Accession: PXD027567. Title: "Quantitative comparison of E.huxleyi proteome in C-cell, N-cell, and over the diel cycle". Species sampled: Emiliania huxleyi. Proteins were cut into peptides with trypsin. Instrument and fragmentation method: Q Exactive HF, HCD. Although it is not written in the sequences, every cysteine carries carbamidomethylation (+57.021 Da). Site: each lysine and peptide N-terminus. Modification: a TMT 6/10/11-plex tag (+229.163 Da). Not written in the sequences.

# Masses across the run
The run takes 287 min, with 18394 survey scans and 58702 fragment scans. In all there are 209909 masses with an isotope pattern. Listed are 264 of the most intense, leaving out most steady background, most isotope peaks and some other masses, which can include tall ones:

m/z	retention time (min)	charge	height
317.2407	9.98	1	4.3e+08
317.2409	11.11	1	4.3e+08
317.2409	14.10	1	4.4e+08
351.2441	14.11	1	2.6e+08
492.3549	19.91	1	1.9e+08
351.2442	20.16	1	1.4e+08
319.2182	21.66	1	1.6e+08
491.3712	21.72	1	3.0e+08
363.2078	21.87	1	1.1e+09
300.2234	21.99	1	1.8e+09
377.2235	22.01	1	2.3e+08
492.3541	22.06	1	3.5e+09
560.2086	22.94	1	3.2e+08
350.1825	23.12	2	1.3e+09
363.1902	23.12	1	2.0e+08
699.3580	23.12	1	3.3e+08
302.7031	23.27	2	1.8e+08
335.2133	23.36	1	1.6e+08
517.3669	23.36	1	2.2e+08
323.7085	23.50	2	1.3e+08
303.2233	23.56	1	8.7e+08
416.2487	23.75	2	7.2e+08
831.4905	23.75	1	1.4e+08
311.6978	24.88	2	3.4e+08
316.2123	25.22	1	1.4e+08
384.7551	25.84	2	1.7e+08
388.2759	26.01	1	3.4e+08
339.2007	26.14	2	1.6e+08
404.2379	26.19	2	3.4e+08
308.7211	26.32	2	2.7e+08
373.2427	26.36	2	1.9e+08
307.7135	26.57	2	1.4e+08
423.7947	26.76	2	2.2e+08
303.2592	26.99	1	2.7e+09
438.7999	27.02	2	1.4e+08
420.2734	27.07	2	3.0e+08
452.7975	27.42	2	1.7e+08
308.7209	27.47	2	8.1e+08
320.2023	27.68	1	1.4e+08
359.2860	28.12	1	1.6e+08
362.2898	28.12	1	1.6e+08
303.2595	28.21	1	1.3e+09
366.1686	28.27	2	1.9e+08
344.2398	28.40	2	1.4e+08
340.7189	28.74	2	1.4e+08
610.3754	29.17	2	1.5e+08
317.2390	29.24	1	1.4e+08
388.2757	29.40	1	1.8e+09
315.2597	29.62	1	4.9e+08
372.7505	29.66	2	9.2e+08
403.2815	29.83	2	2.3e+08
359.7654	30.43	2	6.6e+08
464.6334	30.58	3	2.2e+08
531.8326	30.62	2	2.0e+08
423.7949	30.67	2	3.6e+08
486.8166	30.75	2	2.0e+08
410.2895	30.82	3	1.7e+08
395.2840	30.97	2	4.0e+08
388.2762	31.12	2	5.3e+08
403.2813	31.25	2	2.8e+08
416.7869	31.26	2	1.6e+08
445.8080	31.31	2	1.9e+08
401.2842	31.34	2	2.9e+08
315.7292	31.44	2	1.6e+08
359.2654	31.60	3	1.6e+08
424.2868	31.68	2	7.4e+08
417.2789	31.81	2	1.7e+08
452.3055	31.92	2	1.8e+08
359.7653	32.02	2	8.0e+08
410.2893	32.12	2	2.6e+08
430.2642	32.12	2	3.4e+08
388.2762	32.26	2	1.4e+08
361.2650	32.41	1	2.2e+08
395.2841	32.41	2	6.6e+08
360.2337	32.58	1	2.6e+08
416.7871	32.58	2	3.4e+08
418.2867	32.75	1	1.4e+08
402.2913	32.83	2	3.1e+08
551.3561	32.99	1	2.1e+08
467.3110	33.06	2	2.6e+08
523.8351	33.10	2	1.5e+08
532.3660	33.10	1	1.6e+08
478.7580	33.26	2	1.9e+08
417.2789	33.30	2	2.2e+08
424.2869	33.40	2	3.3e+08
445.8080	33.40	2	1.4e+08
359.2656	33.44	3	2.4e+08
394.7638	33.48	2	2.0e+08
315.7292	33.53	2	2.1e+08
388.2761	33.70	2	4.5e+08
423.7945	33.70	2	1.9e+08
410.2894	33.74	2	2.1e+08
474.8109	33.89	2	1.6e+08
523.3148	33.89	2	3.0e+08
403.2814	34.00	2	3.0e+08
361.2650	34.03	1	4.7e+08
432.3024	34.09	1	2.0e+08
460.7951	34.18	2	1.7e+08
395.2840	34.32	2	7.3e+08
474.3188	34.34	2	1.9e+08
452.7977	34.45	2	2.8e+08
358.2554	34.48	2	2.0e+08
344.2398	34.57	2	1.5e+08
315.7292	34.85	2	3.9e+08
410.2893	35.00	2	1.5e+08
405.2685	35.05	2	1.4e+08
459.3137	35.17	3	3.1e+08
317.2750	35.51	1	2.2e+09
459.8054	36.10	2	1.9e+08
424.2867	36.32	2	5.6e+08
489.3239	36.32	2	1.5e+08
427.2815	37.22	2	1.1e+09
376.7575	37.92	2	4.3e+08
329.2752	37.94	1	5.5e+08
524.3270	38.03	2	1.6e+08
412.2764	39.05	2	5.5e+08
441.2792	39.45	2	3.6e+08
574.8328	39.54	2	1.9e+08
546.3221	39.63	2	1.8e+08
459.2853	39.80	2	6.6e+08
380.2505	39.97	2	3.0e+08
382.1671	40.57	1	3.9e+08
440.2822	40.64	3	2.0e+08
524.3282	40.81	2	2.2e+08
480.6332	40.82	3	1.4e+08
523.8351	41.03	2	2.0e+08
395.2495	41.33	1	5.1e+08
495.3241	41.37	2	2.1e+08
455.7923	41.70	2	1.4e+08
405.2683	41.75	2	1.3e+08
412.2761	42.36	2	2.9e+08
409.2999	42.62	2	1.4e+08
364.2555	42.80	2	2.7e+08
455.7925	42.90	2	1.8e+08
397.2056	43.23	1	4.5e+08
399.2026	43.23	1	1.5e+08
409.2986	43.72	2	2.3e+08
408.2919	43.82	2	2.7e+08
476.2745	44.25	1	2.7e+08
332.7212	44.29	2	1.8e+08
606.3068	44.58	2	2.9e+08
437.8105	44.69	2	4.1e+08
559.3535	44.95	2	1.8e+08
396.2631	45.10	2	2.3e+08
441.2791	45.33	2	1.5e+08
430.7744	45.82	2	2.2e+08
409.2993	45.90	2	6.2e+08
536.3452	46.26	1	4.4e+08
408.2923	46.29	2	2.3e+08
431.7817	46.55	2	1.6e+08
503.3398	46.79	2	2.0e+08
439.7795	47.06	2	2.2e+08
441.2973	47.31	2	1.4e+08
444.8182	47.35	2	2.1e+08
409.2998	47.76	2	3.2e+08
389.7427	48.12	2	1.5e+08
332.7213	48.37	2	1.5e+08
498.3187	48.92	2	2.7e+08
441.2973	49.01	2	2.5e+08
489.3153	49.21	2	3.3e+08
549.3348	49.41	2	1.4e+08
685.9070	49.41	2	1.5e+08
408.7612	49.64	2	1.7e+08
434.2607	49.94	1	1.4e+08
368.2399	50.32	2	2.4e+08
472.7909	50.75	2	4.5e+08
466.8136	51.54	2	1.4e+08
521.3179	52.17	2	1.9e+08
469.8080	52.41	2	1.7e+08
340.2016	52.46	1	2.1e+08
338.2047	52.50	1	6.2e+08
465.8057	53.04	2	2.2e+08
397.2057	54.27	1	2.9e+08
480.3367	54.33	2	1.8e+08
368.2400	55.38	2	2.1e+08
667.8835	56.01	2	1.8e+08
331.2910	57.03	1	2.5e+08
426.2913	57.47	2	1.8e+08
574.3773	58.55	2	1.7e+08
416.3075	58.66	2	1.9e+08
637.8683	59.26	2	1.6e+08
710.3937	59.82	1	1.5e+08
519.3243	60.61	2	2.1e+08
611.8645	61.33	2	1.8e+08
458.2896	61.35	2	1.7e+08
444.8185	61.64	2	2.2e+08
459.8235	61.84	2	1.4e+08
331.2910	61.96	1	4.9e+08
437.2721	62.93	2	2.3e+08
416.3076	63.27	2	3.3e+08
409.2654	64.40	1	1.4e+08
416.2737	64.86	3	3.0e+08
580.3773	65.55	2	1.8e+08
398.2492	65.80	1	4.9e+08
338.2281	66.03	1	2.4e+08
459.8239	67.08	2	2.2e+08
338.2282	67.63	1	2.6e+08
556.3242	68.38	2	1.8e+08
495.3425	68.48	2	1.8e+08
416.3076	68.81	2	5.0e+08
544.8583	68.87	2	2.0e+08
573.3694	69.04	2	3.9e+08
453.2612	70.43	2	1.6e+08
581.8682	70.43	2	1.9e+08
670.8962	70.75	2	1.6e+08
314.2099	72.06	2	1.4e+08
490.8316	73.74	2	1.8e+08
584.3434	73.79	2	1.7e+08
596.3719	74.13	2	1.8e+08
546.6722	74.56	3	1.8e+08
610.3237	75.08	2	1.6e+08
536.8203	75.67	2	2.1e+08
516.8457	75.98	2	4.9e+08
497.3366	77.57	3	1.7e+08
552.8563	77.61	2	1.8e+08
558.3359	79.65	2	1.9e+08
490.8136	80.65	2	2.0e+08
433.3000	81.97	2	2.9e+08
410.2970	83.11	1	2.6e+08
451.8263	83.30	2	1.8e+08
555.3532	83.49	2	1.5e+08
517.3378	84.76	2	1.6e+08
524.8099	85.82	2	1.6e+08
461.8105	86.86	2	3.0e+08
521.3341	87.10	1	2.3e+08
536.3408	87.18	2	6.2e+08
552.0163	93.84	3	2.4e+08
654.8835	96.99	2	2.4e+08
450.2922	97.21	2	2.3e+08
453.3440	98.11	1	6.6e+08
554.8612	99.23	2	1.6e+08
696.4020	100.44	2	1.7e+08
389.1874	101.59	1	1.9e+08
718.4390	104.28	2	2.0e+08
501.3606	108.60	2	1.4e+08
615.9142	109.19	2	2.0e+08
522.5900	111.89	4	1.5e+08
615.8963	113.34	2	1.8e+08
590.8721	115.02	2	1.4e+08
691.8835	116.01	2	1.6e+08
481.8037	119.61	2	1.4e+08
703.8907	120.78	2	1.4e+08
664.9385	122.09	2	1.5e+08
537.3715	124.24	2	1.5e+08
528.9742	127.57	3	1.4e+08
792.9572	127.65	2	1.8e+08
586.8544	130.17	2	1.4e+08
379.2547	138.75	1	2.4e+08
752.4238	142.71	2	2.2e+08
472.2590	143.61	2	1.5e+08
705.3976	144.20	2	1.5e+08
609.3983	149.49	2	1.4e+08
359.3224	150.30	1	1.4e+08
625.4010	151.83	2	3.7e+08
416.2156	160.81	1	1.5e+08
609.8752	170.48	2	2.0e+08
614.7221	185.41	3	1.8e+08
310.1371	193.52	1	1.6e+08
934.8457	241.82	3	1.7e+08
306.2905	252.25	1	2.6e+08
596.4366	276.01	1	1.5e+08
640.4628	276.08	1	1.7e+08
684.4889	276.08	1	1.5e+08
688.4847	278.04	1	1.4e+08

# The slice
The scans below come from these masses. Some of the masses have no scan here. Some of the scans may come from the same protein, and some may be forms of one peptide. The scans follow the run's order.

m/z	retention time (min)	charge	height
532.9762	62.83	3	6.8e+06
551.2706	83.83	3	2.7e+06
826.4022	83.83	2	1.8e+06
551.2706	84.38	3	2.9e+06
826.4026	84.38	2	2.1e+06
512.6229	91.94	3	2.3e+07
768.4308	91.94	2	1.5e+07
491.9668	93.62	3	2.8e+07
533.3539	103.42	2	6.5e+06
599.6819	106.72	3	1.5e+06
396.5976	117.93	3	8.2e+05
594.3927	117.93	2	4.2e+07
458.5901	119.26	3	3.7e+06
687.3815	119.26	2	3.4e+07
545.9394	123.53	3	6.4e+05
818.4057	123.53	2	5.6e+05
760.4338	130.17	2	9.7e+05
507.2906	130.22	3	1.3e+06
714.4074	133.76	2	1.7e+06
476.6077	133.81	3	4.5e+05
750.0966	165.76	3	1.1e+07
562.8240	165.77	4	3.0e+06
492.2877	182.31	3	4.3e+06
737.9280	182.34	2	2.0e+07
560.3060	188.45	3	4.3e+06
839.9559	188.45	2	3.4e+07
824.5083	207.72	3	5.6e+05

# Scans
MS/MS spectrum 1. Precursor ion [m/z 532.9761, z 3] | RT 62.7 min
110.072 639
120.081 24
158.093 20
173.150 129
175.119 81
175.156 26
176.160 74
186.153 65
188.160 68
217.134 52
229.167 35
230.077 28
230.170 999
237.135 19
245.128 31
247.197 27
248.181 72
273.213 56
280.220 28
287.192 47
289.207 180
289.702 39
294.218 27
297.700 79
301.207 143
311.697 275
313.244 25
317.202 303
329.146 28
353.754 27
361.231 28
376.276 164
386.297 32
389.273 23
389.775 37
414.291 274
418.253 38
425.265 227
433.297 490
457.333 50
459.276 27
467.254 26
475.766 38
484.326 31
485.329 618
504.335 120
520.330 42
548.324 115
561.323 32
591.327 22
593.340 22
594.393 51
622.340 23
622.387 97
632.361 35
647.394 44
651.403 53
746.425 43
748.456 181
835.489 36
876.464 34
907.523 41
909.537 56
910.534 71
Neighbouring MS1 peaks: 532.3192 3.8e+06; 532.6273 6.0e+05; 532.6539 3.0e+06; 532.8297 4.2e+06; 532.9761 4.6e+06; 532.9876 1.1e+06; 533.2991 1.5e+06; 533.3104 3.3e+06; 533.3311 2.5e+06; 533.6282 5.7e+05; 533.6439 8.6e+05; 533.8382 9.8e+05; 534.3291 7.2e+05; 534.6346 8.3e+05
Peaks accounted for: 376.28 = y1 | 433.30 = y2 | 548.32 = y3 | 647.39 = y4 | 876.46 = y6 | 301.21 = b1 | 414.29 = b2 | 485.33 = b3 | 622.39 = b4 | 311.70 = b4++ | 361.23 = b5++ | 418.25 = b6++ | 475.77 = b7++ | 467.25 = b7-NH3++ | 273.21 = a1 | 386.30 = a2 | 457.33 = a3 | 594.39 = a4 | 230.08 = int ND | 237.14 = int HV | 329.15 = int VND | 110.07 = imm H | 230.17 = tag ion
Putative IDs:
- ALAHVNDVDGK	99%

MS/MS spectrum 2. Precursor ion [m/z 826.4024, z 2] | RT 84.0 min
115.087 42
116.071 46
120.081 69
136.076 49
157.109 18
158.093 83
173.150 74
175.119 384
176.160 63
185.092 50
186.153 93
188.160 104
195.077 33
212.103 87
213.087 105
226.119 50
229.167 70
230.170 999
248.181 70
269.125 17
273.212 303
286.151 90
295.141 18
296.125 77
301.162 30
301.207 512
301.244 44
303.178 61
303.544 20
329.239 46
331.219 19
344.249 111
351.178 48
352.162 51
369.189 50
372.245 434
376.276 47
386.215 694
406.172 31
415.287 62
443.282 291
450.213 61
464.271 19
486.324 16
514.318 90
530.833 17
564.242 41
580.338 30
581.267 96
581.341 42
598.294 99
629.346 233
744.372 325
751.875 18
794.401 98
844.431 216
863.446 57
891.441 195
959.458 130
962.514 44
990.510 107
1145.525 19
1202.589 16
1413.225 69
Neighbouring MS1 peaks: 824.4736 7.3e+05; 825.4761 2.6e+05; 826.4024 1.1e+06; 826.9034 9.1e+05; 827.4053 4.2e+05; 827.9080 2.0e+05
Peaks accounted for: 175.12 = y1 | 303.18 = y2 | 450.21 = y3 | 301.21 = b1 | 372.25 = b2 | 443.28 = b3 | 514.32 = b4 | 629.35 = b5 | 744.37 = b6 | 891.44 = b7 | 990.51 = b8 | 1202.59 = b10 | 157.11 = y1-H2O | 158.09 = y1-NH3 | 286.15 = y2-NH3 | 386.22 = y3-CH4SO | 598.29 = y5-CH4SO | 844.43 = y7-CH4SO | 959.46 = y8-CH4SO | 1145.53 = y10-CH4SO | 273.21 = a1 | 344.25 = a2 | 415.29 = a3 | 486.32 = a4 | 863.45 = a7 | 962.51 = a8 | 794.40 = parent-CH4SO++ | 185.09 = int PD-CO | 213.09 = int PD | 120.08 = imm F | 230.17 = tag ion
Putative IDs:
- AAAADDFVPDM[Oxidation]QR	99%

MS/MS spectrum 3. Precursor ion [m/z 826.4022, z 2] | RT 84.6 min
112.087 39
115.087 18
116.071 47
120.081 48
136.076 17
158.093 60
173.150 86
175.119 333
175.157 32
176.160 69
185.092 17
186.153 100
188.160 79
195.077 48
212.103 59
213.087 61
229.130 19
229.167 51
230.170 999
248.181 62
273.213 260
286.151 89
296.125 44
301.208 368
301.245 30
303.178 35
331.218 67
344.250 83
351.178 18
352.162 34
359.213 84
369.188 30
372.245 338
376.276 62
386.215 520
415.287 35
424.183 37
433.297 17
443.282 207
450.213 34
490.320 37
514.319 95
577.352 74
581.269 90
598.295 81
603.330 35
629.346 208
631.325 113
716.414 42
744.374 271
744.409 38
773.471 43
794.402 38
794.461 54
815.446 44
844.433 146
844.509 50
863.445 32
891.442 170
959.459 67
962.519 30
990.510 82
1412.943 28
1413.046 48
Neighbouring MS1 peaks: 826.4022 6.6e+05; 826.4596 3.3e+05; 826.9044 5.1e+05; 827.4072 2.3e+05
The same precursor as scan 2. The peaks in common include that scan's b4, b5, b6, b7, b8, y1, y2 and y3.
Peaks accounted for: 175.12 = y1 | 303.18 = y2 | 450.21 = y3 | 301.21 = b1 | 372.25 = b2 | 443.28 = b3 | 514.32 = b4 | 629.35 = b5 | 744.37 = b6 | 891.44 = b7 | 990.51 = b8 | 158.09 = y1-NH3 | 286.15 = y2-NH3 | 386.22 = y3-CH4SO | 598.30 = y5-CH4SO | 844.43 = y7-CH4SO | 959.46 = y8-CH4SO | 273.21 = a1 | 344.25 = a2 | 415.29 = a3 | 863.45 = a7 | 962.52 = a8 | 794.40 = parent-CH4SO++ | 185.09 = int PD-CO | 213.09 = int PD | 112.09 = imm R-NH3 | 120.08 = imm F | 230.17 = tag ion
Putative IDs:
- AAAADDFVPDM[Oxidation]QR	99%

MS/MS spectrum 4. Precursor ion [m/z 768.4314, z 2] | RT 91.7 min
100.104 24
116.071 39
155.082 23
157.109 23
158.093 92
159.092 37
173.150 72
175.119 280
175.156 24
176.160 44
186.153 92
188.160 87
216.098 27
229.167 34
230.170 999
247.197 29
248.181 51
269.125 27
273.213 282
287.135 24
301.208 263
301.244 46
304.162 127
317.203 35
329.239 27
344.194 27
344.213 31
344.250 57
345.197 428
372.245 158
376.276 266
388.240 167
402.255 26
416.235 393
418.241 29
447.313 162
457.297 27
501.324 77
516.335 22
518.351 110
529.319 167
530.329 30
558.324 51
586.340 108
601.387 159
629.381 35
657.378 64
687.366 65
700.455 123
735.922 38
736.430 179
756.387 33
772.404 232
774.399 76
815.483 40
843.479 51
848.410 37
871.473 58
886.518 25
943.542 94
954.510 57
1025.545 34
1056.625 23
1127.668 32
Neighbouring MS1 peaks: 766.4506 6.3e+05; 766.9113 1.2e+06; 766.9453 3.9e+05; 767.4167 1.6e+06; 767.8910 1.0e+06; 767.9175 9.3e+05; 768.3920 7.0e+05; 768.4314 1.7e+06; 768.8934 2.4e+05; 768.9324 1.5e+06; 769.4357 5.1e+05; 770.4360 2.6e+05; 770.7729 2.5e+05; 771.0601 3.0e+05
Peaks accounted for: 376.28 = y1 | 447.31 = y2 | 518.35 = y3 | 345.20 = b1 | 416.24 = b2 | 529.32 = b3 | 586.34 = b4 | 657.38 = b5 | 772.40 = b6 | 871.47 = b7 | 601.39 = y4-CH4SO | 700.46 = y5-CH4SO | 815.48 = y6-CH4SO | 886.52 = y7-CH4SO | 943.54 = y8-CH4SO | 1056.63 = y9-CH4SO | 1127.67 = y10-CH4SO | 954.51 = b8-CH4SO | 1025.55 = b9-CH4SO | 317.20 = a1 | 388.24 = a2 | 501.32 = a3 | 629.38 = a5 | 843.48 = a7 | 736.43 = parent-CH4SO++ | 230.17 = tag ion
Putative IDs:
- DALGADVM[Oxidation]AAK	99%

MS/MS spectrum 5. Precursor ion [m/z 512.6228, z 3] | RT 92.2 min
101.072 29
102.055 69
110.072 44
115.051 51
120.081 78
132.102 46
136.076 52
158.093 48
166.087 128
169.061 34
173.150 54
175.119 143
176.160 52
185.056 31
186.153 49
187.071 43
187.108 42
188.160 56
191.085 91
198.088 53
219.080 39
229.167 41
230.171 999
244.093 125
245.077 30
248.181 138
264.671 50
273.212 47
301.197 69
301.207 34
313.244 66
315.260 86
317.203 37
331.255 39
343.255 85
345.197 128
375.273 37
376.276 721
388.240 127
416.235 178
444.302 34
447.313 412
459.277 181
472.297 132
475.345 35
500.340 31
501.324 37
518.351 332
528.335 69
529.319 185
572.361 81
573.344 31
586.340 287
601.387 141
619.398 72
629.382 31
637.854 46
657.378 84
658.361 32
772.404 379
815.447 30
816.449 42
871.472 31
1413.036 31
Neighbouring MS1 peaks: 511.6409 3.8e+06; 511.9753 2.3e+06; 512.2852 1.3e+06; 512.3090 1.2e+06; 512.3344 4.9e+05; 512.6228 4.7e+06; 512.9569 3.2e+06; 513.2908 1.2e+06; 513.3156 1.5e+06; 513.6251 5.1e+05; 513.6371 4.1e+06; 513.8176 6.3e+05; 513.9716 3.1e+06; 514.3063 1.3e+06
The same neutral mass as scan 4, in a different charge state and at about the same time. Recurring here: scan 4's b3, b4, b5, b6, b7, y1, y2 and y3.
Peaks accounted for: 376.28 = y1 | 447.31 = y2 | 518.35 = y3 | 345.20 = b1 | 416.24 = b2 | 529.32 = b3 | 586.34 = b4 | 657.38 = b5 | 772.40 = b6 | 871.47 = b7 | 500.34 = y3-H2O | 601.39 = y4-CH4SO | 317.20 = a1 | 388.24 = a2 | 501.32 = a3 | 629.38 = a5 | 187.07 = int AD | 191.09 = int M[Oxidation]A-CO | 219.08 = int M[Oxidation]A | 244.09 = int GAD | 230.17 = tag ion
Putative IDs:
- DALGADVM[Oxidation]AAK	99%

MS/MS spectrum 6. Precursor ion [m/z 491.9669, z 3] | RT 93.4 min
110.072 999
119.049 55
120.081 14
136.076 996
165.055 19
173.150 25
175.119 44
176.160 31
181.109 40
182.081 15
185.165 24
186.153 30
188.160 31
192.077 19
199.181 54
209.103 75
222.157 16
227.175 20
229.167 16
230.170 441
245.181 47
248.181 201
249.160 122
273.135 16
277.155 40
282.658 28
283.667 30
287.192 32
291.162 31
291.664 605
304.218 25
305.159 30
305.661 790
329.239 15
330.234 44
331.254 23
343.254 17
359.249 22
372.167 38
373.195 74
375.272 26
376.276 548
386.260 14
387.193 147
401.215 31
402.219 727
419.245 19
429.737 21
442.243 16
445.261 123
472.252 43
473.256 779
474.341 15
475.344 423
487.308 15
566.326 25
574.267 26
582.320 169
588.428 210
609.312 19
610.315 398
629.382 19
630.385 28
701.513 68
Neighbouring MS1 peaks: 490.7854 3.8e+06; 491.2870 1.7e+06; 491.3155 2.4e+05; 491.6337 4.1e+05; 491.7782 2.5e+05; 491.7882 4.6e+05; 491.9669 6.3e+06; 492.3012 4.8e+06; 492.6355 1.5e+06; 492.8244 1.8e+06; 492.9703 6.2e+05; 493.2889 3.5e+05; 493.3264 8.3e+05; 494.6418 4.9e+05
Peaks accounted for: 376.28 = y1 | 475.34 = y2 | 588.43 = y3 | 701.51 = y4 | 287.19 = b1 | 402.22 = b2 | 473.26 = b3 | 610.32 = b4 | 305.66 = b4++ | 387.19 = b5++ | 359.25 = y1-NH3 | 445.26 = a3 | 582.32 = a4 | 181.11 = int AH-CO | 199.18 = int LI-CO | 209.10 = int AH | 227.18 = int LI | 249.16 = int YL-CO | 277.16 = int YL | 372.17 = int AHY | 110.07 = imm H | 136.08 = imm Y | 230.17 = tag ion
Putative IDs:
- GDAHYLIVK	99%

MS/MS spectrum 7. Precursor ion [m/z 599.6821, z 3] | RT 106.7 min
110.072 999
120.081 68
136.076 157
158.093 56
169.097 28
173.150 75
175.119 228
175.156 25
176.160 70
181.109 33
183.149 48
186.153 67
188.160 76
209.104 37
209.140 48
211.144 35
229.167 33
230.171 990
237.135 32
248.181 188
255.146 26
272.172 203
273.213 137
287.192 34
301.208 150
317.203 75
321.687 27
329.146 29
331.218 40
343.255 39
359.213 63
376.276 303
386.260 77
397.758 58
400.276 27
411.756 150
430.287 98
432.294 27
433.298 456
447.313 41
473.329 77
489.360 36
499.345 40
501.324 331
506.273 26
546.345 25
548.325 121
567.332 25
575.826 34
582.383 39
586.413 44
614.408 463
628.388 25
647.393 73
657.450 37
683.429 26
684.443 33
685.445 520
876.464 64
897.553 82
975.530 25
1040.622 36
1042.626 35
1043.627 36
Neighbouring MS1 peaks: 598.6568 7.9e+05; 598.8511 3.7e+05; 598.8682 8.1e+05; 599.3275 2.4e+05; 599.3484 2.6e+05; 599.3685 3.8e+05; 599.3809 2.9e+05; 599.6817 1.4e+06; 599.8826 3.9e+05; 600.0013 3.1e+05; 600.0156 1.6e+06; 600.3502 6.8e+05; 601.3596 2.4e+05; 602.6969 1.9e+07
Relative to scan 1, the neutral mass is about 200.12 Da heavier. The peaks in common include scan 1's y1, y2, y3, y4 and y6. Moved by the same mass, divided by the ion's charge: scan 1's b1 to 501.32 (b3 here), b2 to 614.41 (b4 here), b3 to 685.45 (b5 here), b4++ to 411.76 (b6++ here), b7++ to 575.83 (b9++ here).
Peaks accounted for: 376.28 = y1 | 433.30 = y2 | 548.33 = y3 | 647.39 = y4 | 876.46 = y6 | 975.53 = y7 | 317.20 = b1 | 430.29 = b2 | 501.32 = b3 | 614.41 = b4 | 685.45 = b5 | 411.76 = b6++ | 575.83 = b9++ | 473.33 = a3 | 586.41 = a4 | 657.45 = a5 | 181.11 = int AH-CO | 209.10 = int AH | 209.14 = int HV-CO | 237.14 = int HV | 329.15 = int VND | 110.07 = imm H | 230.17 = tag ion
Putative IDs:
- SLALAHVNDVDGK	99%

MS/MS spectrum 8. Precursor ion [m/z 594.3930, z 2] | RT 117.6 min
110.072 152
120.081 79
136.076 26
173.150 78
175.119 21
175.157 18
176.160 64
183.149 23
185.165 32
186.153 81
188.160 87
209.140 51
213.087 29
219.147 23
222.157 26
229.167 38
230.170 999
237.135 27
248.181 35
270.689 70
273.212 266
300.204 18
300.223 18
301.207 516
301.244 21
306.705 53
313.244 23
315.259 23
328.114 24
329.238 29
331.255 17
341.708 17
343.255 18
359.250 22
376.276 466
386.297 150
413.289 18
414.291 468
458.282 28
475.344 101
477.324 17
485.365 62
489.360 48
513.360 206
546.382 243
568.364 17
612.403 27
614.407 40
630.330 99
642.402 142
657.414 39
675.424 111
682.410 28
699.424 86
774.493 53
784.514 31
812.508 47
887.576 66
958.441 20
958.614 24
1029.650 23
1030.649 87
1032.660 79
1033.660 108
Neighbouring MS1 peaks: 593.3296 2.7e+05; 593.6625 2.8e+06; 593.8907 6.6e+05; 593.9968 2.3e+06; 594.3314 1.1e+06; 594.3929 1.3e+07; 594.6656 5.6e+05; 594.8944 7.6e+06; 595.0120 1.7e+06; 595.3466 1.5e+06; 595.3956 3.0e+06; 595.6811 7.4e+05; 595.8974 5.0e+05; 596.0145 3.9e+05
Peaks accounted for: 376.28 = y1 | 489.36 = y2 | 546.38 = y3 | 675.42 = y4 | 774.49 = y5 | 887.58 = y6 | 301.21 = b1 | 414.29 = b2 | 513.36 = b3 | 642.40 = b4 | 699.42 = b5 | 812.51 = b6 | 359.25 = y1-NH3 | 657.41 = y4-H2O | 273.21 = a1 | 386.30 = a2 | 485.37 = a3 | 614.41 = a4 | 784.51 = a6 | 230.17 = tag ion
Putative IDs:
- ALVEGLK	99%

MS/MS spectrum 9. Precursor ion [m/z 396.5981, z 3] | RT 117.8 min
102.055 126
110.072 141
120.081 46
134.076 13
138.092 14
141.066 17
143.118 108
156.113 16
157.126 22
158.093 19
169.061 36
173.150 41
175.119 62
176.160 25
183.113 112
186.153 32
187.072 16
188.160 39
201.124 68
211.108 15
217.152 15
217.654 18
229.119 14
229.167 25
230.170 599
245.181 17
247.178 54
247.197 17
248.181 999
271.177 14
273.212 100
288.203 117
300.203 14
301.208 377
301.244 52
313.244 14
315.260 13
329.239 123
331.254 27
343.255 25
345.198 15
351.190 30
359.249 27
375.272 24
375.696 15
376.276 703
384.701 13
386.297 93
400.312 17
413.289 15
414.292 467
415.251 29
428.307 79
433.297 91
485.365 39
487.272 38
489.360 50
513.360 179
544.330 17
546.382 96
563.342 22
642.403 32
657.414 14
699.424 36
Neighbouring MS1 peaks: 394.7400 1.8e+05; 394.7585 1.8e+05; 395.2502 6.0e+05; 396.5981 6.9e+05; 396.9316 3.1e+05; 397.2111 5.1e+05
The same neutral mass as scan 8, at another charge and at about the same time. The peaks in common include scan 8's b1, b2, b3, b4, b5, y1, y2 and y3.
Peaks accounted for: 376.28 = y1 | 489.36 = y2 | 245.18 = y2++ | 546.38 = y3 | 301.21 = b1 | 414.29 = b2 | 513.36 = b3 | 642.40 = b4 | 699.42 = b5 | 359.25 = y1-NH3 | 657.41 = y4-H2O | 273.21 = a1 | 386.30 = a2 | 485.37 = a3 | 102.06 = imm E | 230.17 = tag ion
Putative IDs:
- ALVEGLK	98%

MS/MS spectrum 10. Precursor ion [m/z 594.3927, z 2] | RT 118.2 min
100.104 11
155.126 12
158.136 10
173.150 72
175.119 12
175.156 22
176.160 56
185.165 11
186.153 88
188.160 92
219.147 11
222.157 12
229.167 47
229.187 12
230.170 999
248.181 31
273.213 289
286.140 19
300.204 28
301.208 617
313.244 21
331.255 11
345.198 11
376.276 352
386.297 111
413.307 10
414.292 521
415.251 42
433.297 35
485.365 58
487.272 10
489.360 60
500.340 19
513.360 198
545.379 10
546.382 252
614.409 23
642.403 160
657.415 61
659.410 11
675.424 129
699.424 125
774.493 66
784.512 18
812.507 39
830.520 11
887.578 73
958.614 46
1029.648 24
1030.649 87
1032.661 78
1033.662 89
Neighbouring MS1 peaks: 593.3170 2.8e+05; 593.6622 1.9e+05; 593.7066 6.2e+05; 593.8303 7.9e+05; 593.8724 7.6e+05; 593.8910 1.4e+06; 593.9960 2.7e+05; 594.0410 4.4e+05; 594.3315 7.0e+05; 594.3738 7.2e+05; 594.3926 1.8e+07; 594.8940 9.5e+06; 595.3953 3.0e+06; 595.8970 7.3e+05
Same precursor as scan 8. Recurring here: that scan's b5, b6, y1, y2, y3, y4, y5 and y6.
Peaks accounted for: 376.28 = y1 | 489.36 = y2 | 546.38 = y3 | 675.42 = y4 | 774.49 = y5 | 887.58 = y6 | 301.21 = b1 | 414.29 = b2 | 513.36 = b3 | 642.40 = b4 | 699.42 = b5 | 812.51 = b6 | 657.42 = y4-H2O | 273.21 = a1 | 386.30 = a2 | 485.37 = a3 | 614.41 = a4 | 784.51 = a6 | 286.14 = int VEG | 230.17 = tag ion
Putative IDs:
- ALVEGLK	99%

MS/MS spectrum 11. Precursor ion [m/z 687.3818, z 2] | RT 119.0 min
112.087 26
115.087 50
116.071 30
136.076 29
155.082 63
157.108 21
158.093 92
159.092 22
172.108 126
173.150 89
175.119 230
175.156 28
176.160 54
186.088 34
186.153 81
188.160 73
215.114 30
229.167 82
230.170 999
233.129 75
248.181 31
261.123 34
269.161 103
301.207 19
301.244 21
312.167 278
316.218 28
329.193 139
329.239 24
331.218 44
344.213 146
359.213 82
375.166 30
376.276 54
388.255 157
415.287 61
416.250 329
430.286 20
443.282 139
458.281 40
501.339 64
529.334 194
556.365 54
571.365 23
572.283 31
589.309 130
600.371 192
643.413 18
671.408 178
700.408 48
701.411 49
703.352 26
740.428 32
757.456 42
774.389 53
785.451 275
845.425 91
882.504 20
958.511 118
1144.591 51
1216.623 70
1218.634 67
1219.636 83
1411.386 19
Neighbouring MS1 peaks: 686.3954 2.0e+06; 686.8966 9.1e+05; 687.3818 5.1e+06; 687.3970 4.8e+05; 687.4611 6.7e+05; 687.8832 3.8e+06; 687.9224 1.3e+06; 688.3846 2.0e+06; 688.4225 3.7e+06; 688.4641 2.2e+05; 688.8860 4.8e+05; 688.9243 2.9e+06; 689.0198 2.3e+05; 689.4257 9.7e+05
Peaks accounted for: 175.12 = y1 | 329.19 = y3 | 589.31 = y5 | 703.35 = y6 | 774.39 = y7 | 845.43 = y8 | 958.51 = y9 | 416.25 = b1 | 529.33 = b2 | 600.37 = b3 | 671.41 = b4 | 785.45 = b5 | 882.50 = b6 | 157.11 = y1-H2O | 158.09 = y1-NH3 | 215.11 = y2-NH3 | 312.17 = y3-NH3 | 572.28 = y5-NH3 | 388.26 = a1 | 501.34 = a2 | 643.41 = a4 | 757.46 = a5 | 155.08 = int PG | 186.09 = int AN | 233.13 = int PY-CO | 261.12 = int PY | 375.17 = int NPY | 112.09 = imm R-NH3 | 136.08 = imm Y | 159.09 = imm W | 230.17 = tag ion
Putative IDs:
- WIAANPYPGR	99%

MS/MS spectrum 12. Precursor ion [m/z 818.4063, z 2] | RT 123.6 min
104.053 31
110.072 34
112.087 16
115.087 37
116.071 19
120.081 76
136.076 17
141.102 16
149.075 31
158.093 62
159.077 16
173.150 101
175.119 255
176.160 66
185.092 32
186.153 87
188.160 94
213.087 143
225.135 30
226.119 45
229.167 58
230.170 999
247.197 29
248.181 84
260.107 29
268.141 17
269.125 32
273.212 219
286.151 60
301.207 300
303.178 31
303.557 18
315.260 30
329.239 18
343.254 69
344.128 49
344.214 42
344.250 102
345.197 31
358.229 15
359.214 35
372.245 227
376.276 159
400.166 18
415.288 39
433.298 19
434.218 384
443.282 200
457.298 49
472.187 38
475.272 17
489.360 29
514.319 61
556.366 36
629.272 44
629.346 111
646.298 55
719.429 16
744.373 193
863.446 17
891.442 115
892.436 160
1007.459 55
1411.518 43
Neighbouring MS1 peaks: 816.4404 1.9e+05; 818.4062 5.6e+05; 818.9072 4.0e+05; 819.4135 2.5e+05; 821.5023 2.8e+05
Relative to scan 3, this peptide measures about 15.99 Da lighter. Shared peaks include scan 3's b2, b3, b4, b5, b6, b7, y1 and y2. Shifted by that mass: that scan's y3 to 434.22.
Peaks accounted for: 175.12 = y1 | 303.18 = y2 | 434.22 = y3 | 646.30 = y5 | 892.44 = y7 | 1007.46 = y8 | 301.21 = b1 | 372.25 = b2 | 443.28 = b3 | 514.32 = b4 | 629.35 = b5 | 744.37 = b6 | 891.44 = b7 | 158.09 = y1-NH3 | 286.15 = y2-NH3 | 629.27 = y5-NH3 | 273.21 = a1 | 344.25 = a2 | 415.29 = a3 | 863.45 = a7 | 185.09 = int PD-CO | 213.09 = int PD | 260.11 = int MQ | 344.13 = int PDM | 472.19 = int PDMQ | 104.05 = imm M | 112.09 = imm R-NH3 | 120.08 = imm F | 230.17 = tag ion
Putative IDs:
- AAAADDFVPDMQR	99%

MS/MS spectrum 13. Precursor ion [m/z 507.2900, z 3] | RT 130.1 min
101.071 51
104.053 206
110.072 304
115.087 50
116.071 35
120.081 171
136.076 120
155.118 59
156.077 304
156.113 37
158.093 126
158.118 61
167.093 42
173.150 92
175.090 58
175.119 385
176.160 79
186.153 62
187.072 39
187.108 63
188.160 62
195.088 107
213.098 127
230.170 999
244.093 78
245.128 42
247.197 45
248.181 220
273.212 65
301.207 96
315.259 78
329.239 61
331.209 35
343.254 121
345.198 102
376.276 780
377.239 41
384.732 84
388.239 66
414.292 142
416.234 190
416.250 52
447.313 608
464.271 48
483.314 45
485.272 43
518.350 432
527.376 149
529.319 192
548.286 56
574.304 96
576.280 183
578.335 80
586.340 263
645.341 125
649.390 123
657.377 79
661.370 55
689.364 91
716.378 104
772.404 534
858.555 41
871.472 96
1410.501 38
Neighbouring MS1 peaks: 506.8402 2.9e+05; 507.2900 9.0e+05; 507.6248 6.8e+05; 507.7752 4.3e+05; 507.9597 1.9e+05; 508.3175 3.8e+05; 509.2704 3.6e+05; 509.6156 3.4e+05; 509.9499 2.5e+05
Compared with scan 5, the neutral mass is about 16.00 Da lighter. Recurring here: that scan's b3, b4, b5, b6, b7, y1, y2 and y3.
Peaks accounted for: 376.28 = y1 | 447.31 = y2 | 518.35 = y3 | 649.39 = y4 | 345.20 = b1 | 416.23 = b2 | 529.32 = b3 | 586.34 = b4 | 657.38 = b5 | 772.40 = b6 | 871.47 = b7 | 388.24 = a2 | 244.09 = int GAD | 104.05 = imm M | 230.17 = tag ion
Putative IDs:
- DALGADVMAAK	99%

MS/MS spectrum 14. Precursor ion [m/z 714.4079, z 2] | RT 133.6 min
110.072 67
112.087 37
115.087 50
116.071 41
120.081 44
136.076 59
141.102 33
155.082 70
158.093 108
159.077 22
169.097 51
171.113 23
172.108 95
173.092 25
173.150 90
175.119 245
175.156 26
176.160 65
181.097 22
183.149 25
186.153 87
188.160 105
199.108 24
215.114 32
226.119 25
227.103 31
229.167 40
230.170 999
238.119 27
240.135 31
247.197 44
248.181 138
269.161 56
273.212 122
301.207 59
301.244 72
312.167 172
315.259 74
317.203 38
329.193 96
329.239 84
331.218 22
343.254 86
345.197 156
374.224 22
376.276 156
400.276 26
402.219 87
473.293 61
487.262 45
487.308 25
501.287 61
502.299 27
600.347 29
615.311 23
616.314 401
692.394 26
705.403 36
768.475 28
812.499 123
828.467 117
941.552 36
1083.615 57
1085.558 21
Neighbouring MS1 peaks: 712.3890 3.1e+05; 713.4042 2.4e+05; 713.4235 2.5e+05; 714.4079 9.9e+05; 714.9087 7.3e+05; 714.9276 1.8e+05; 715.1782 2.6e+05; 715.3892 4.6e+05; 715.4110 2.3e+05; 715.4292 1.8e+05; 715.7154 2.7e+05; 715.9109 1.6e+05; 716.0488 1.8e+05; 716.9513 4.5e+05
Peaks accounted for: 175.12 = y1 | 329.19 = y3 | 487.26 = y5 | 600.35 = y6 | 812.50 = y8 | 1083.62 = y11 | 345.20 = b1 | 402.22 = b2 | 501.29 = b3 | 616.31 = b4 | 828.47 = b6 | 941.55 = b7 | 158.09 = y1-NH3 | 215.11 = y2-NH3 | 312.17 = y3-NH3 | 317.20 = a1 | 374.22 = a2 | 473.29 = a3 | 705.40 = parent-H2O++ | 112.09 = imm R-NH3 | 230.17 = tag ion
Putative IDs:
- DGVDVLIGTPGR	99%

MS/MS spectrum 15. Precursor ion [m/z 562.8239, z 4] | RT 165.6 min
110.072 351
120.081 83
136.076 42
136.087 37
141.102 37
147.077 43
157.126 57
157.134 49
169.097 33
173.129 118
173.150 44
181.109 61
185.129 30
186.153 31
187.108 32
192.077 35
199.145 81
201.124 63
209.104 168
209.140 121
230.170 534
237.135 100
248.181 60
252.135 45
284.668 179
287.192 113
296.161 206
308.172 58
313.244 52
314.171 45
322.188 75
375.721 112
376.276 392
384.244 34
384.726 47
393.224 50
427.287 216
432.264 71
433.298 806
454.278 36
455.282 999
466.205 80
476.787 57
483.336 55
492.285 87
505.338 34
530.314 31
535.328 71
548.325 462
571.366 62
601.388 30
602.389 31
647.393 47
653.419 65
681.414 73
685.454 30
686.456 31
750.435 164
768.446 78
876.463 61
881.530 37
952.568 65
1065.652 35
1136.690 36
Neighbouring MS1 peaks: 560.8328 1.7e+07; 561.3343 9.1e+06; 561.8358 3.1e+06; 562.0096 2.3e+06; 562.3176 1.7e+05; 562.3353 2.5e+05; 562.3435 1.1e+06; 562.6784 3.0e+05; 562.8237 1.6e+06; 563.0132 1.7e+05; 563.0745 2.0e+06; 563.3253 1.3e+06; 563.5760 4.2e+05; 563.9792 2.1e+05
Compared with scan 7, this peptide measures about 451.24 Da heavier. Shared peaks include scan 7's y1, y2, y3, y4 and y6. Shifted by that mass: that scan's b1 to 768.45 (b6 here), b2 to 881.53 (b7 here), b3 to 952.57 (b8 here), b4 to 1065.65 (b9 here), b5 to 1136.69 (b10 here).
Peaks accounted for: 376.28 = y1 | 433.30 = y2 | 548.33 = y3 | 647.39 = y4 | 876.46 = y6 | 287.19 = b1 | 384.24 = b2 | 455.28 = b3 | 681.41 = b5 | 768.45 = b6 | 881.53 = b7 | 952.57 = b8 | 1065.65 = b9 | 1136.69 = b10 | 530.31 = y3-H2O | 750.44 = b6-H2O | 427.29 = a3 | 653.42 = a5 | 141.10 = int PA-CO | 157.13 = int LA-CO | 169.10 = int PA | 173.13 = int LS-CO | 181.11 = int AH-CO | 185.13 = int LA | 201.12 = int LS | 209.10 = int AH | 209.14 = int HV-CO | 237.14 = int HV | 296.16 = int P[Oxidation]LS-H2O | 308.17 = int AHV | 314.17 = int P[Oxidation]LS | 322.19 = int LAH | 393.22 = int ALAH | 466.21 = int HVND | 110.07 = imm H | 230.17 = tag ion
Putative IDs:
- GPAP[Oxidation]LSLALAHVNDVDGK	75%

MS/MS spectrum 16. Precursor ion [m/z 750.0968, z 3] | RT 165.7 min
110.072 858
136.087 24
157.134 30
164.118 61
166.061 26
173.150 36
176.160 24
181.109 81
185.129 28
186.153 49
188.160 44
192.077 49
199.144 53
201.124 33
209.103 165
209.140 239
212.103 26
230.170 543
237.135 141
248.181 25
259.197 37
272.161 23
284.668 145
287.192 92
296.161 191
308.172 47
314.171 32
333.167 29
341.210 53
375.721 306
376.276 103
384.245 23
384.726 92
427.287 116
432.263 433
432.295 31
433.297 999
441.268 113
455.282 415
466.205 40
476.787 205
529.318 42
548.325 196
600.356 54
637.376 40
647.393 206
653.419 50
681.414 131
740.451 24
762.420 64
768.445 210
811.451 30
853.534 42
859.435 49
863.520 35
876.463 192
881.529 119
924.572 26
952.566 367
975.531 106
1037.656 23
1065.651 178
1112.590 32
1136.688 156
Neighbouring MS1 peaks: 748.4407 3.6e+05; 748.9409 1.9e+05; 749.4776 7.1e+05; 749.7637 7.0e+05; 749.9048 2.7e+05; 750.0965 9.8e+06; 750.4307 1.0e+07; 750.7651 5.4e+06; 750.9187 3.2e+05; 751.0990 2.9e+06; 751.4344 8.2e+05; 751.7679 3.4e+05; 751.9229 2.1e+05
Relative to scan 7, the neutral mass is about 451.24 Da heavier. The peaks in common include scan 7's y1, y2, y3, y4, y6 and y7. Shifted by that mass: scan 7's b1 to 768.45 (b6 here), b2 to 881.53 (b7 here), b3 to 952.57 (b8 here), b4 to 1065.65 (b9 here), b5 to 1136.69 (b10 here).
Peaks accounted for: 376.28 = y1 | 433.30 = y2 | 548.33 = y3 | 647.39 = y4 | 762.42 = y5 | 876.46 = y6 | 975.53 = y7 | 1112.59 = y8 | 287.19 = b1 | 384.25 = b2 | 455.28 = b3 | 681.41 = b5 | 768.45 = b6 | 881.53 = b7 | 952.57 = b8 | 1065.65 = b9 | 1136.69 = b10 | 637.38 = b11++ | 859.44 = y6-NH3 | 863.52 = b7-H2O | 259.20 = a1 | 427.29 = a3 | 653.42 = a5 | 740.45 = a6 | 853.53 = a7 | 924.57 = a8 | 1037.66 = a9 | 157.13 = int LA-CO | 181.11 = int AH-CO | 185.13 = int LA | 201.12 = int LS | 209.10 = int AH | 209.14 = int HV-CO | 237.14 = int HV | 272.16 = int SLA | 296.16 = int P[Oxidation]LS-H2O | 308.17 = int AHV | 314.17 = int P[Oxidation]LS | 466.21 = int HVND | 110.07 = imm H | 230.17 = tag ion
Putative IDs:
- GPAP[Oxidation]LSLALAHVNDVDGK	75%

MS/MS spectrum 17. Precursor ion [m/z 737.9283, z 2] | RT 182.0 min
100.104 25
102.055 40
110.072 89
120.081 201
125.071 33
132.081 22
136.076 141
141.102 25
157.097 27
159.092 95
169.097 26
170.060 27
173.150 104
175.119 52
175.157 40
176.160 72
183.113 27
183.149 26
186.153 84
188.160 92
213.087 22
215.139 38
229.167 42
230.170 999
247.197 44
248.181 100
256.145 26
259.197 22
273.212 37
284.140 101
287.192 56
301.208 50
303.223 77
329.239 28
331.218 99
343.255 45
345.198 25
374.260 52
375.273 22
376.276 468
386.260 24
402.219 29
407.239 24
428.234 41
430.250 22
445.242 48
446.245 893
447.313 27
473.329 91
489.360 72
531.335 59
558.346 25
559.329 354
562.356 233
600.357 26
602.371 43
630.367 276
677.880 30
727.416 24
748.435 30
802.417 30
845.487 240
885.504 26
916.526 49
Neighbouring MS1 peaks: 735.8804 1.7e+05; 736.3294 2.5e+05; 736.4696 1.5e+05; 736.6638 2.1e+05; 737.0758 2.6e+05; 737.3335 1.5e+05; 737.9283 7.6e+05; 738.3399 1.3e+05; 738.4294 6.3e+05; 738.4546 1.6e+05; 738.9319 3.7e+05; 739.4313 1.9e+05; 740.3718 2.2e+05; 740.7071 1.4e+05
Peaks accounted for: 376.28 = y1 | 562.36 = y2 | 748.44 = y3 | 845.49 = y4 | 916.53 = y5 | 331.22 = b1 | 446.25 = b2 | 559.33 = b3 | 630.37 = b4 | 727.42 = b5 | 428.23 = b2-H2O | 303.22 = a1 | 531.34 = a3 | 602.37 = a4 | 141.10 = int AP-CO | 169.10 = int AP | 256.15 = int PW-CO | 284.14 = int PW | 159.09 = imm W | 230.17 = tag ion
Putative IDs:
- TDLAPWWK	99%

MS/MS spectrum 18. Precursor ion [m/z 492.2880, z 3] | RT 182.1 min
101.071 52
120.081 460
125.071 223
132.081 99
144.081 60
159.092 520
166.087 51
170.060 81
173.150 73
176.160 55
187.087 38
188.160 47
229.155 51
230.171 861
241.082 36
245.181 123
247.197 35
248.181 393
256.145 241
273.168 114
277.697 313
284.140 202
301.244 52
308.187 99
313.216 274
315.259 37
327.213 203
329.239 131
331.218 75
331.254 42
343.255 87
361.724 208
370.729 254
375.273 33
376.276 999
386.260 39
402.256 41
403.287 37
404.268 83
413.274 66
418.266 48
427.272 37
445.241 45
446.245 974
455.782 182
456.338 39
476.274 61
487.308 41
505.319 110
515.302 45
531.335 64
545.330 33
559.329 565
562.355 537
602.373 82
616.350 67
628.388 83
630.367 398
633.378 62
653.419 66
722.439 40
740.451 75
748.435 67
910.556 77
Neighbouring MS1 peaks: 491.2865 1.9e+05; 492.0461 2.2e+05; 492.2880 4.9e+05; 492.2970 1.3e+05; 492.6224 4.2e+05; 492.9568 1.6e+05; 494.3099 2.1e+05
Same neutral mass as scan 17, in a different charge state and at about the same time. Shared peaks include that scan's b1, b2, b3, b4, y1, y2 and y3.
Peaks accounted for: 376.28 = y1 | 562.36 = y2 | 748.44 = y3 | 331.22 = b1 | 446.25 = b2 | 559.33 = b3 | 630.37 = b4 | 545.33 = y2-NH3 | 273.17 = y2-NH3++ | 531.34 = a3 | 602.37 = a4 | 256.15 = int PW-CO | 284.14 = int PW | 159.09 = imm W | 230.17 = tag ion
Putative IDs:
- TDLAPWWK	99%

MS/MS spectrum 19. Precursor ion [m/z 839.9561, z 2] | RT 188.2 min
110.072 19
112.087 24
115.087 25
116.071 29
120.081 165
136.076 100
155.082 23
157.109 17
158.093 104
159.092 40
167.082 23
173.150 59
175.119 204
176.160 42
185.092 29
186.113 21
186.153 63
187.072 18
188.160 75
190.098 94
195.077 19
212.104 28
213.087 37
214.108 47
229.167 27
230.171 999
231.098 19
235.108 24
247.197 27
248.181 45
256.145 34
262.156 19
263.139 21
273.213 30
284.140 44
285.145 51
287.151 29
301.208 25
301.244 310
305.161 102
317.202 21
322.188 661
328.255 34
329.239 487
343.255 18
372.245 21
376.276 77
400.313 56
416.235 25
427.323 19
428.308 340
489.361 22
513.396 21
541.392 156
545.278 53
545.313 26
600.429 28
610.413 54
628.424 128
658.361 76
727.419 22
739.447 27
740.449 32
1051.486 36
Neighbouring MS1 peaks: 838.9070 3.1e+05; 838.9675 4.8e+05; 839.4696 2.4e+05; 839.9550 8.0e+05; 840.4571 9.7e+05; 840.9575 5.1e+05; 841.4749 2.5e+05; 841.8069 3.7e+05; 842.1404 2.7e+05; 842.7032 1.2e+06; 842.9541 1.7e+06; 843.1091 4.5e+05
Peaks accounted for: 175.12 = y1 | 322.19 = y2 | 1051.49 = y8 | 329.24 = b1 | 428.31 = b2 | 541.39 = b3 | 628.42 = b4 | 157.11 = y1-H2O | 158.09 = y1-NH3 | 305.16 = y2-NH3 | 610.41 = b4-H2O | 301.24 = a1 | 400.31 = a2 | 513.40 = a3 | 600.43 = a4 | 167.08 = int SP-H2O | 185.09 = int SP | 213.09 = int TE-H2O | 231.10 = int TE | 256.15 = int PW-CO | 284.14 = int PW | 112.09 = imm R-NH3 | 120.08 = imm F | 159.09 = imm W | 230.17 = tag ion
Putative IDs:
- VVLSPWTETDFR	99%

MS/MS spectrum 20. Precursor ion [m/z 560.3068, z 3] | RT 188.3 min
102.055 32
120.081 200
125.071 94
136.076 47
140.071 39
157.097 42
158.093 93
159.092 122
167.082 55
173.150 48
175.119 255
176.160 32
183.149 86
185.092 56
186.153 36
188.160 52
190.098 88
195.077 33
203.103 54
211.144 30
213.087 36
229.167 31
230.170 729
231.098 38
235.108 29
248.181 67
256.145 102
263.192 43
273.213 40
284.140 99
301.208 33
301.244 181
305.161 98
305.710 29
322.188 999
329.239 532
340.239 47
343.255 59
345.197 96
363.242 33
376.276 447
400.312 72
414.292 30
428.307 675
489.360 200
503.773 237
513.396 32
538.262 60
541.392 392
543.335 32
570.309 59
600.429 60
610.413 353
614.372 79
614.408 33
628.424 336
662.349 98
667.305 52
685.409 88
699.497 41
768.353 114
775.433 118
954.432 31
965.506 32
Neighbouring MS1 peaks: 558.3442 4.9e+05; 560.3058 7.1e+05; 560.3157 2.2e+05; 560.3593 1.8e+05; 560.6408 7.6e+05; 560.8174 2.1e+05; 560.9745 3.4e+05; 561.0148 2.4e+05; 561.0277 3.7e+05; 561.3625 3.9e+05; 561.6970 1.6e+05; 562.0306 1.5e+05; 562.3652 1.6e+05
The same neutral mass as scan 19, at another charge and at about the same time. Recurring here: that scan's b1, b2, b3, b4, y1 and y2.
Peaks accounted for: 175.12 = y1 | 322.19 = y2 | 538.26 = y4 | 667.31 = y5 | 768.35 = y6 | 954.43 = y7 | 329.24 = b1 | 428.31 = b2 | 541.39 = b3 | 628.42 = b4 | 158.09 = y1-NH3 | 305.16 = y2-NH3 | 610.41 = b4-H2O | 301.24 = a1 | 400.31 = a2 | 513.40 = a3 | 600.43 = a4 | 157.10 = int SP-CO | 167.08 = int SP-H2O | 185.09 = int SP | 203.10 = int TE-CO | 213.09 = int TE-H2O | 231.10 = int TE | 256.15 = int PW-CO | 284.14 = int PW | 102.06 = imm E | 120.08 = imm F | 159.09 = imm W | 230.17 = tag ion
Putative IDs:
- VVLSPWTETDFR	99%

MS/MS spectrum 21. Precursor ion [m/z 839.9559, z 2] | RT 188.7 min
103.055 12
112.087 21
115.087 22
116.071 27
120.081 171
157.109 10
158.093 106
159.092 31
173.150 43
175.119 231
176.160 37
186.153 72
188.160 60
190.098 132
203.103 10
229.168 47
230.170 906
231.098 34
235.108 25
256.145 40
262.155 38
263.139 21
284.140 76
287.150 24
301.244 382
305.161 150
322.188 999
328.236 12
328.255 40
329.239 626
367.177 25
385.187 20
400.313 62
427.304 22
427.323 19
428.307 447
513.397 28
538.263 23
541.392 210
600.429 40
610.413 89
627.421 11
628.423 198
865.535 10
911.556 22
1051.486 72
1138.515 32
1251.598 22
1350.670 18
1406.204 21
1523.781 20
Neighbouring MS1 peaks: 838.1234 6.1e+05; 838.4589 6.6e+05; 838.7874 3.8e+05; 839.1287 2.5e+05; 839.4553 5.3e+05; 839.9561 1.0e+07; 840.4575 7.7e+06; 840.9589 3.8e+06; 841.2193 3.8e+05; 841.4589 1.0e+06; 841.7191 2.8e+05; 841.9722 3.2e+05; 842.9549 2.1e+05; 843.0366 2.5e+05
The same precursor as scan 19. Shared peaks include scan 19's b1, b2, b3, b4, y1, y2 and y8.
Peaks accounted for: 175.12 = y1 | 322.19 = y2 | 538.26 = y4 | 1051.49 = y8 | 1138.52 = y9 | 1251.60 = y10 | 1350.67 = y11 | 329.24 = b1 | 428.31 = b2 | 541.39 = b3 | 628.42 = b4 | 911.56 = b6 | 157.11 = y1-H2O | 158.09 = y1-NH3 | 305.16 = y2-NH3 | 610.41 = b4-H2O | 301.24 = a1 | 400.31 = a2 | 513.40 = a3 | 600.43 = a4 | 203.10 = int TE-CO | 231.10 = int TE | 256.15 = int PW-CO | 284.14 = int PW | 367.18 = int PWT-H2O | 385.19 = int PWT | 112.09 = imm R-NH3 | 120.08 = imm F | 159.09 = imm W | 230.17 = tag ion
Putative IDs:
- VVLSPWTETDFR	99%

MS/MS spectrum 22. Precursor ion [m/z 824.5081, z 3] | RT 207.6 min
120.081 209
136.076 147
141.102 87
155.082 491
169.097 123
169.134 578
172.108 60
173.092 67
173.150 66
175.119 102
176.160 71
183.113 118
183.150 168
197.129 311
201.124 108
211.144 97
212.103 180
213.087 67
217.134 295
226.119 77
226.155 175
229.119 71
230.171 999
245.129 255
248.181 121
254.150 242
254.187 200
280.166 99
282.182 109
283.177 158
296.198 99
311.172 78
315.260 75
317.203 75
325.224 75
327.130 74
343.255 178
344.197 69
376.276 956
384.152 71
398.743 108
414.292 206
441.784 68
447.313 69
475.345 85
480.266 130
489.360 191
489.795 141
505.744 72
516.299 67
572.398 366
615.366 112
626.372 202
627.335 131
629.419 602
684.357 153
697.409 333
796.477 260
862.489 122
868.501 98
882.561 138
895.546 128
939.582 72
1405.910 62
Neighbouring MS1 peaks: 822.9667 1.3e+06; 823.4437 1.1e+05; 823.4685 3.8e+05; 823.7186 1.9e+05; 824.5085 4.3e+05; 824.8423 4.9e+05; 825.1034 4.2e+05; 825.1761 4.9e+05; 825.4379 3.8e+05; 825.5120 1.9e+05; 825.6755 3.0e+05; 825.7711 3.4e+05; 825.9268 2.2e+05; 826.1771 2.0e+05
Peaks accounted for: 376.28 = y1 | 475.35 = y2 | 572.40 = y3 | 629.42 = y4 | 882.56 = y7 | 441.78 = y7++ | 939.58 = y8 | 343.26 = b1 | 414.29 = b2 | 626.37 = b4 | 697.41 = b5 | 796.48 = b6 | 895.55 = b7 | 315.26 = a1 | 212.10 = int GPG | 226.12 = int AGP | 254.15 = int GPV | 296.20 = int PVV | 311.17 = int GPGV | 230.17 = tag ion
Putative IDs:
- LAPDAVVTAGPVVIGPGVGPVK	99%

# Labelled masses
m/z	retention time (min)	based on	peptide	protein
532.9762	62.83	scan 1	ALAHVNDVDGK	plastoquinol--plastocyanin reductase (A0A7S3RWH4)
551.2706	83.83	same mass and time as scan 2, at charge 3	AAAADDFVPDM[Oxidation]QR	plastoquinol--plastocyanin reductase (A0A7S3RWH4)
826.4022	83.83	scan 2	AAAADDFVPDM[Oxidation]QR	plastoquinol--plastocyanin reductase (A0A7S3RWH4)
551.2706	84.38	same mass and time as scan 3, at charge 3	AAAADDFVPDM[Oxidation]QR	plastoquinol--plastocyanin reductase (A0A7S3RWH4)
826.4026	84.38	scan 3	AAAADDFVPDM[Oxidation]QR	plastoquinol--plastocyanin reductase (A0A7S3RWH4)
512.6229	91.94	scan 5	DALGADVM[Oxidation]AAK	plastoquinol--plastocyanin reductase (A0A7S3RWH4)
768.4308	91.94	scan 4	DALGADVM[Oxidation]AAK	plastoquinol--plastocyanin reductase (A0A7S3RWH4)
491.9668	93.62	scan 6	GDAHYLIVK	plastoquinol--plastocyanin reductase (A0A7S3RWH4)
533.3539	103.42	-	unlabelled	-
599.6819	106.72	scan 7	SLALAHVNDVDGK	plastoquinol--plastocyanin reductase (A0A7S3RWH4)
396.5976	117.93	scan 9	ALVEGLK	plastoquinol--plastocyanin reductase (A0A7S3RWH4)
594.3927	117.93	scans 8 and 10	ALVEGLK	plastoquinol--plastocyanin reductase (A0A7S3RWH4)
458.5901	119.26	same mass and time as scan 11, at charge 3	WIAANPYPGR	plastoquinol--plastocyanin reductase (A0A7S3RWH4)
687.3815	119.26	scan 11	WIAANPYPGR	plastoquinol--plastocyanin reductase (A0A7S3RWH4)
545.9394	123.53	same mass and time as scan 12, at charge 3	AAAADDFVPDMQR	plastoquinol--plastocyanin reductase (A0A7S3RWH4)
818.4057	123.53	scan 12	AAAADDFVPDMQR	plastoquinol--plastocyanin reductase (A0A7S3RWH4)
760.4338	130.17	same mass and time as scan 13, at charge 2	DALGADVMAAK	plastoquinol--plastocyanin reductase (A0A7S3RWH4)
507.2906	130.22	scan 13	DALGADVMAAK	plastoquinol--plastocyanin reductase (A0A7S3RWH4)
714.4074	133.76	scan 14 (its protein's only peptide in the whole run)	DGVDVLIGTPGR	RNA helicase (A0A7S3S4A5) (rests on one peptide)
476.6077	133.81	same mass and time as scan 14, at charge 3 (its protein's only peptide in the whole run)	DGVDVLIGTPGR	RNA helicase (A0A7S3S4A5) (rests on one peptide)
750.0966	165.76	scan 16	GPAP[Oxidation]LSLALAHVNDVDGK (uncertain)	plastoquinol--plastocyanin reductase (A0A7S3RWH4), if the peptide is right
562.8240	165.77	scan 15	GPAP[Oxidation]LSLALAHVNDVDGK (uncertain)	plastoquinol--plastocyanin reductase (A0A7S3RWH4), if the peptide is right
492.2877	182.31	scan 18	TDLAPWWK	plastoquinol--plastocyanin reductase (A0A7S3RWH4)
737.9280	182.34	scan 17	TDLAPWWK	plastoquinol--plastocyanin reductase (A0A7S3RWH4)
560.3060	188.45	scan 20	VVLSPWTETDFR	plastoquinol--plastocyanin reductase (A0A7S3RWH4)
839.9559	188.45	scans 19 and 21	VVLSPWTETDFR	plastoquinol--plastocyanin reductase (A0A7S3RWH4)
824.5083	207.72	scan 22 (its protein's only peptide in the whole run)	LAPDAVVTAGPVVIGPGVGPVK	Uncharacterized protein (R1G365) (rests on one peptide)

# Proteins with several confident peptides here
- Scans 1, 2, 3, 4, 5, 6, 7, 8, 9, 10, 11, 12, 13, 17, 18, 19, 20 and 21: 9 peptides of plastoquinol--plastocyanin reductase (EHUX00137_LOCUS9424, A0A7S3RWH4). These scans cover residues 59-71, 114-150 and 203-235 of its 235 residues. Scans 15 and 16 may belong here too.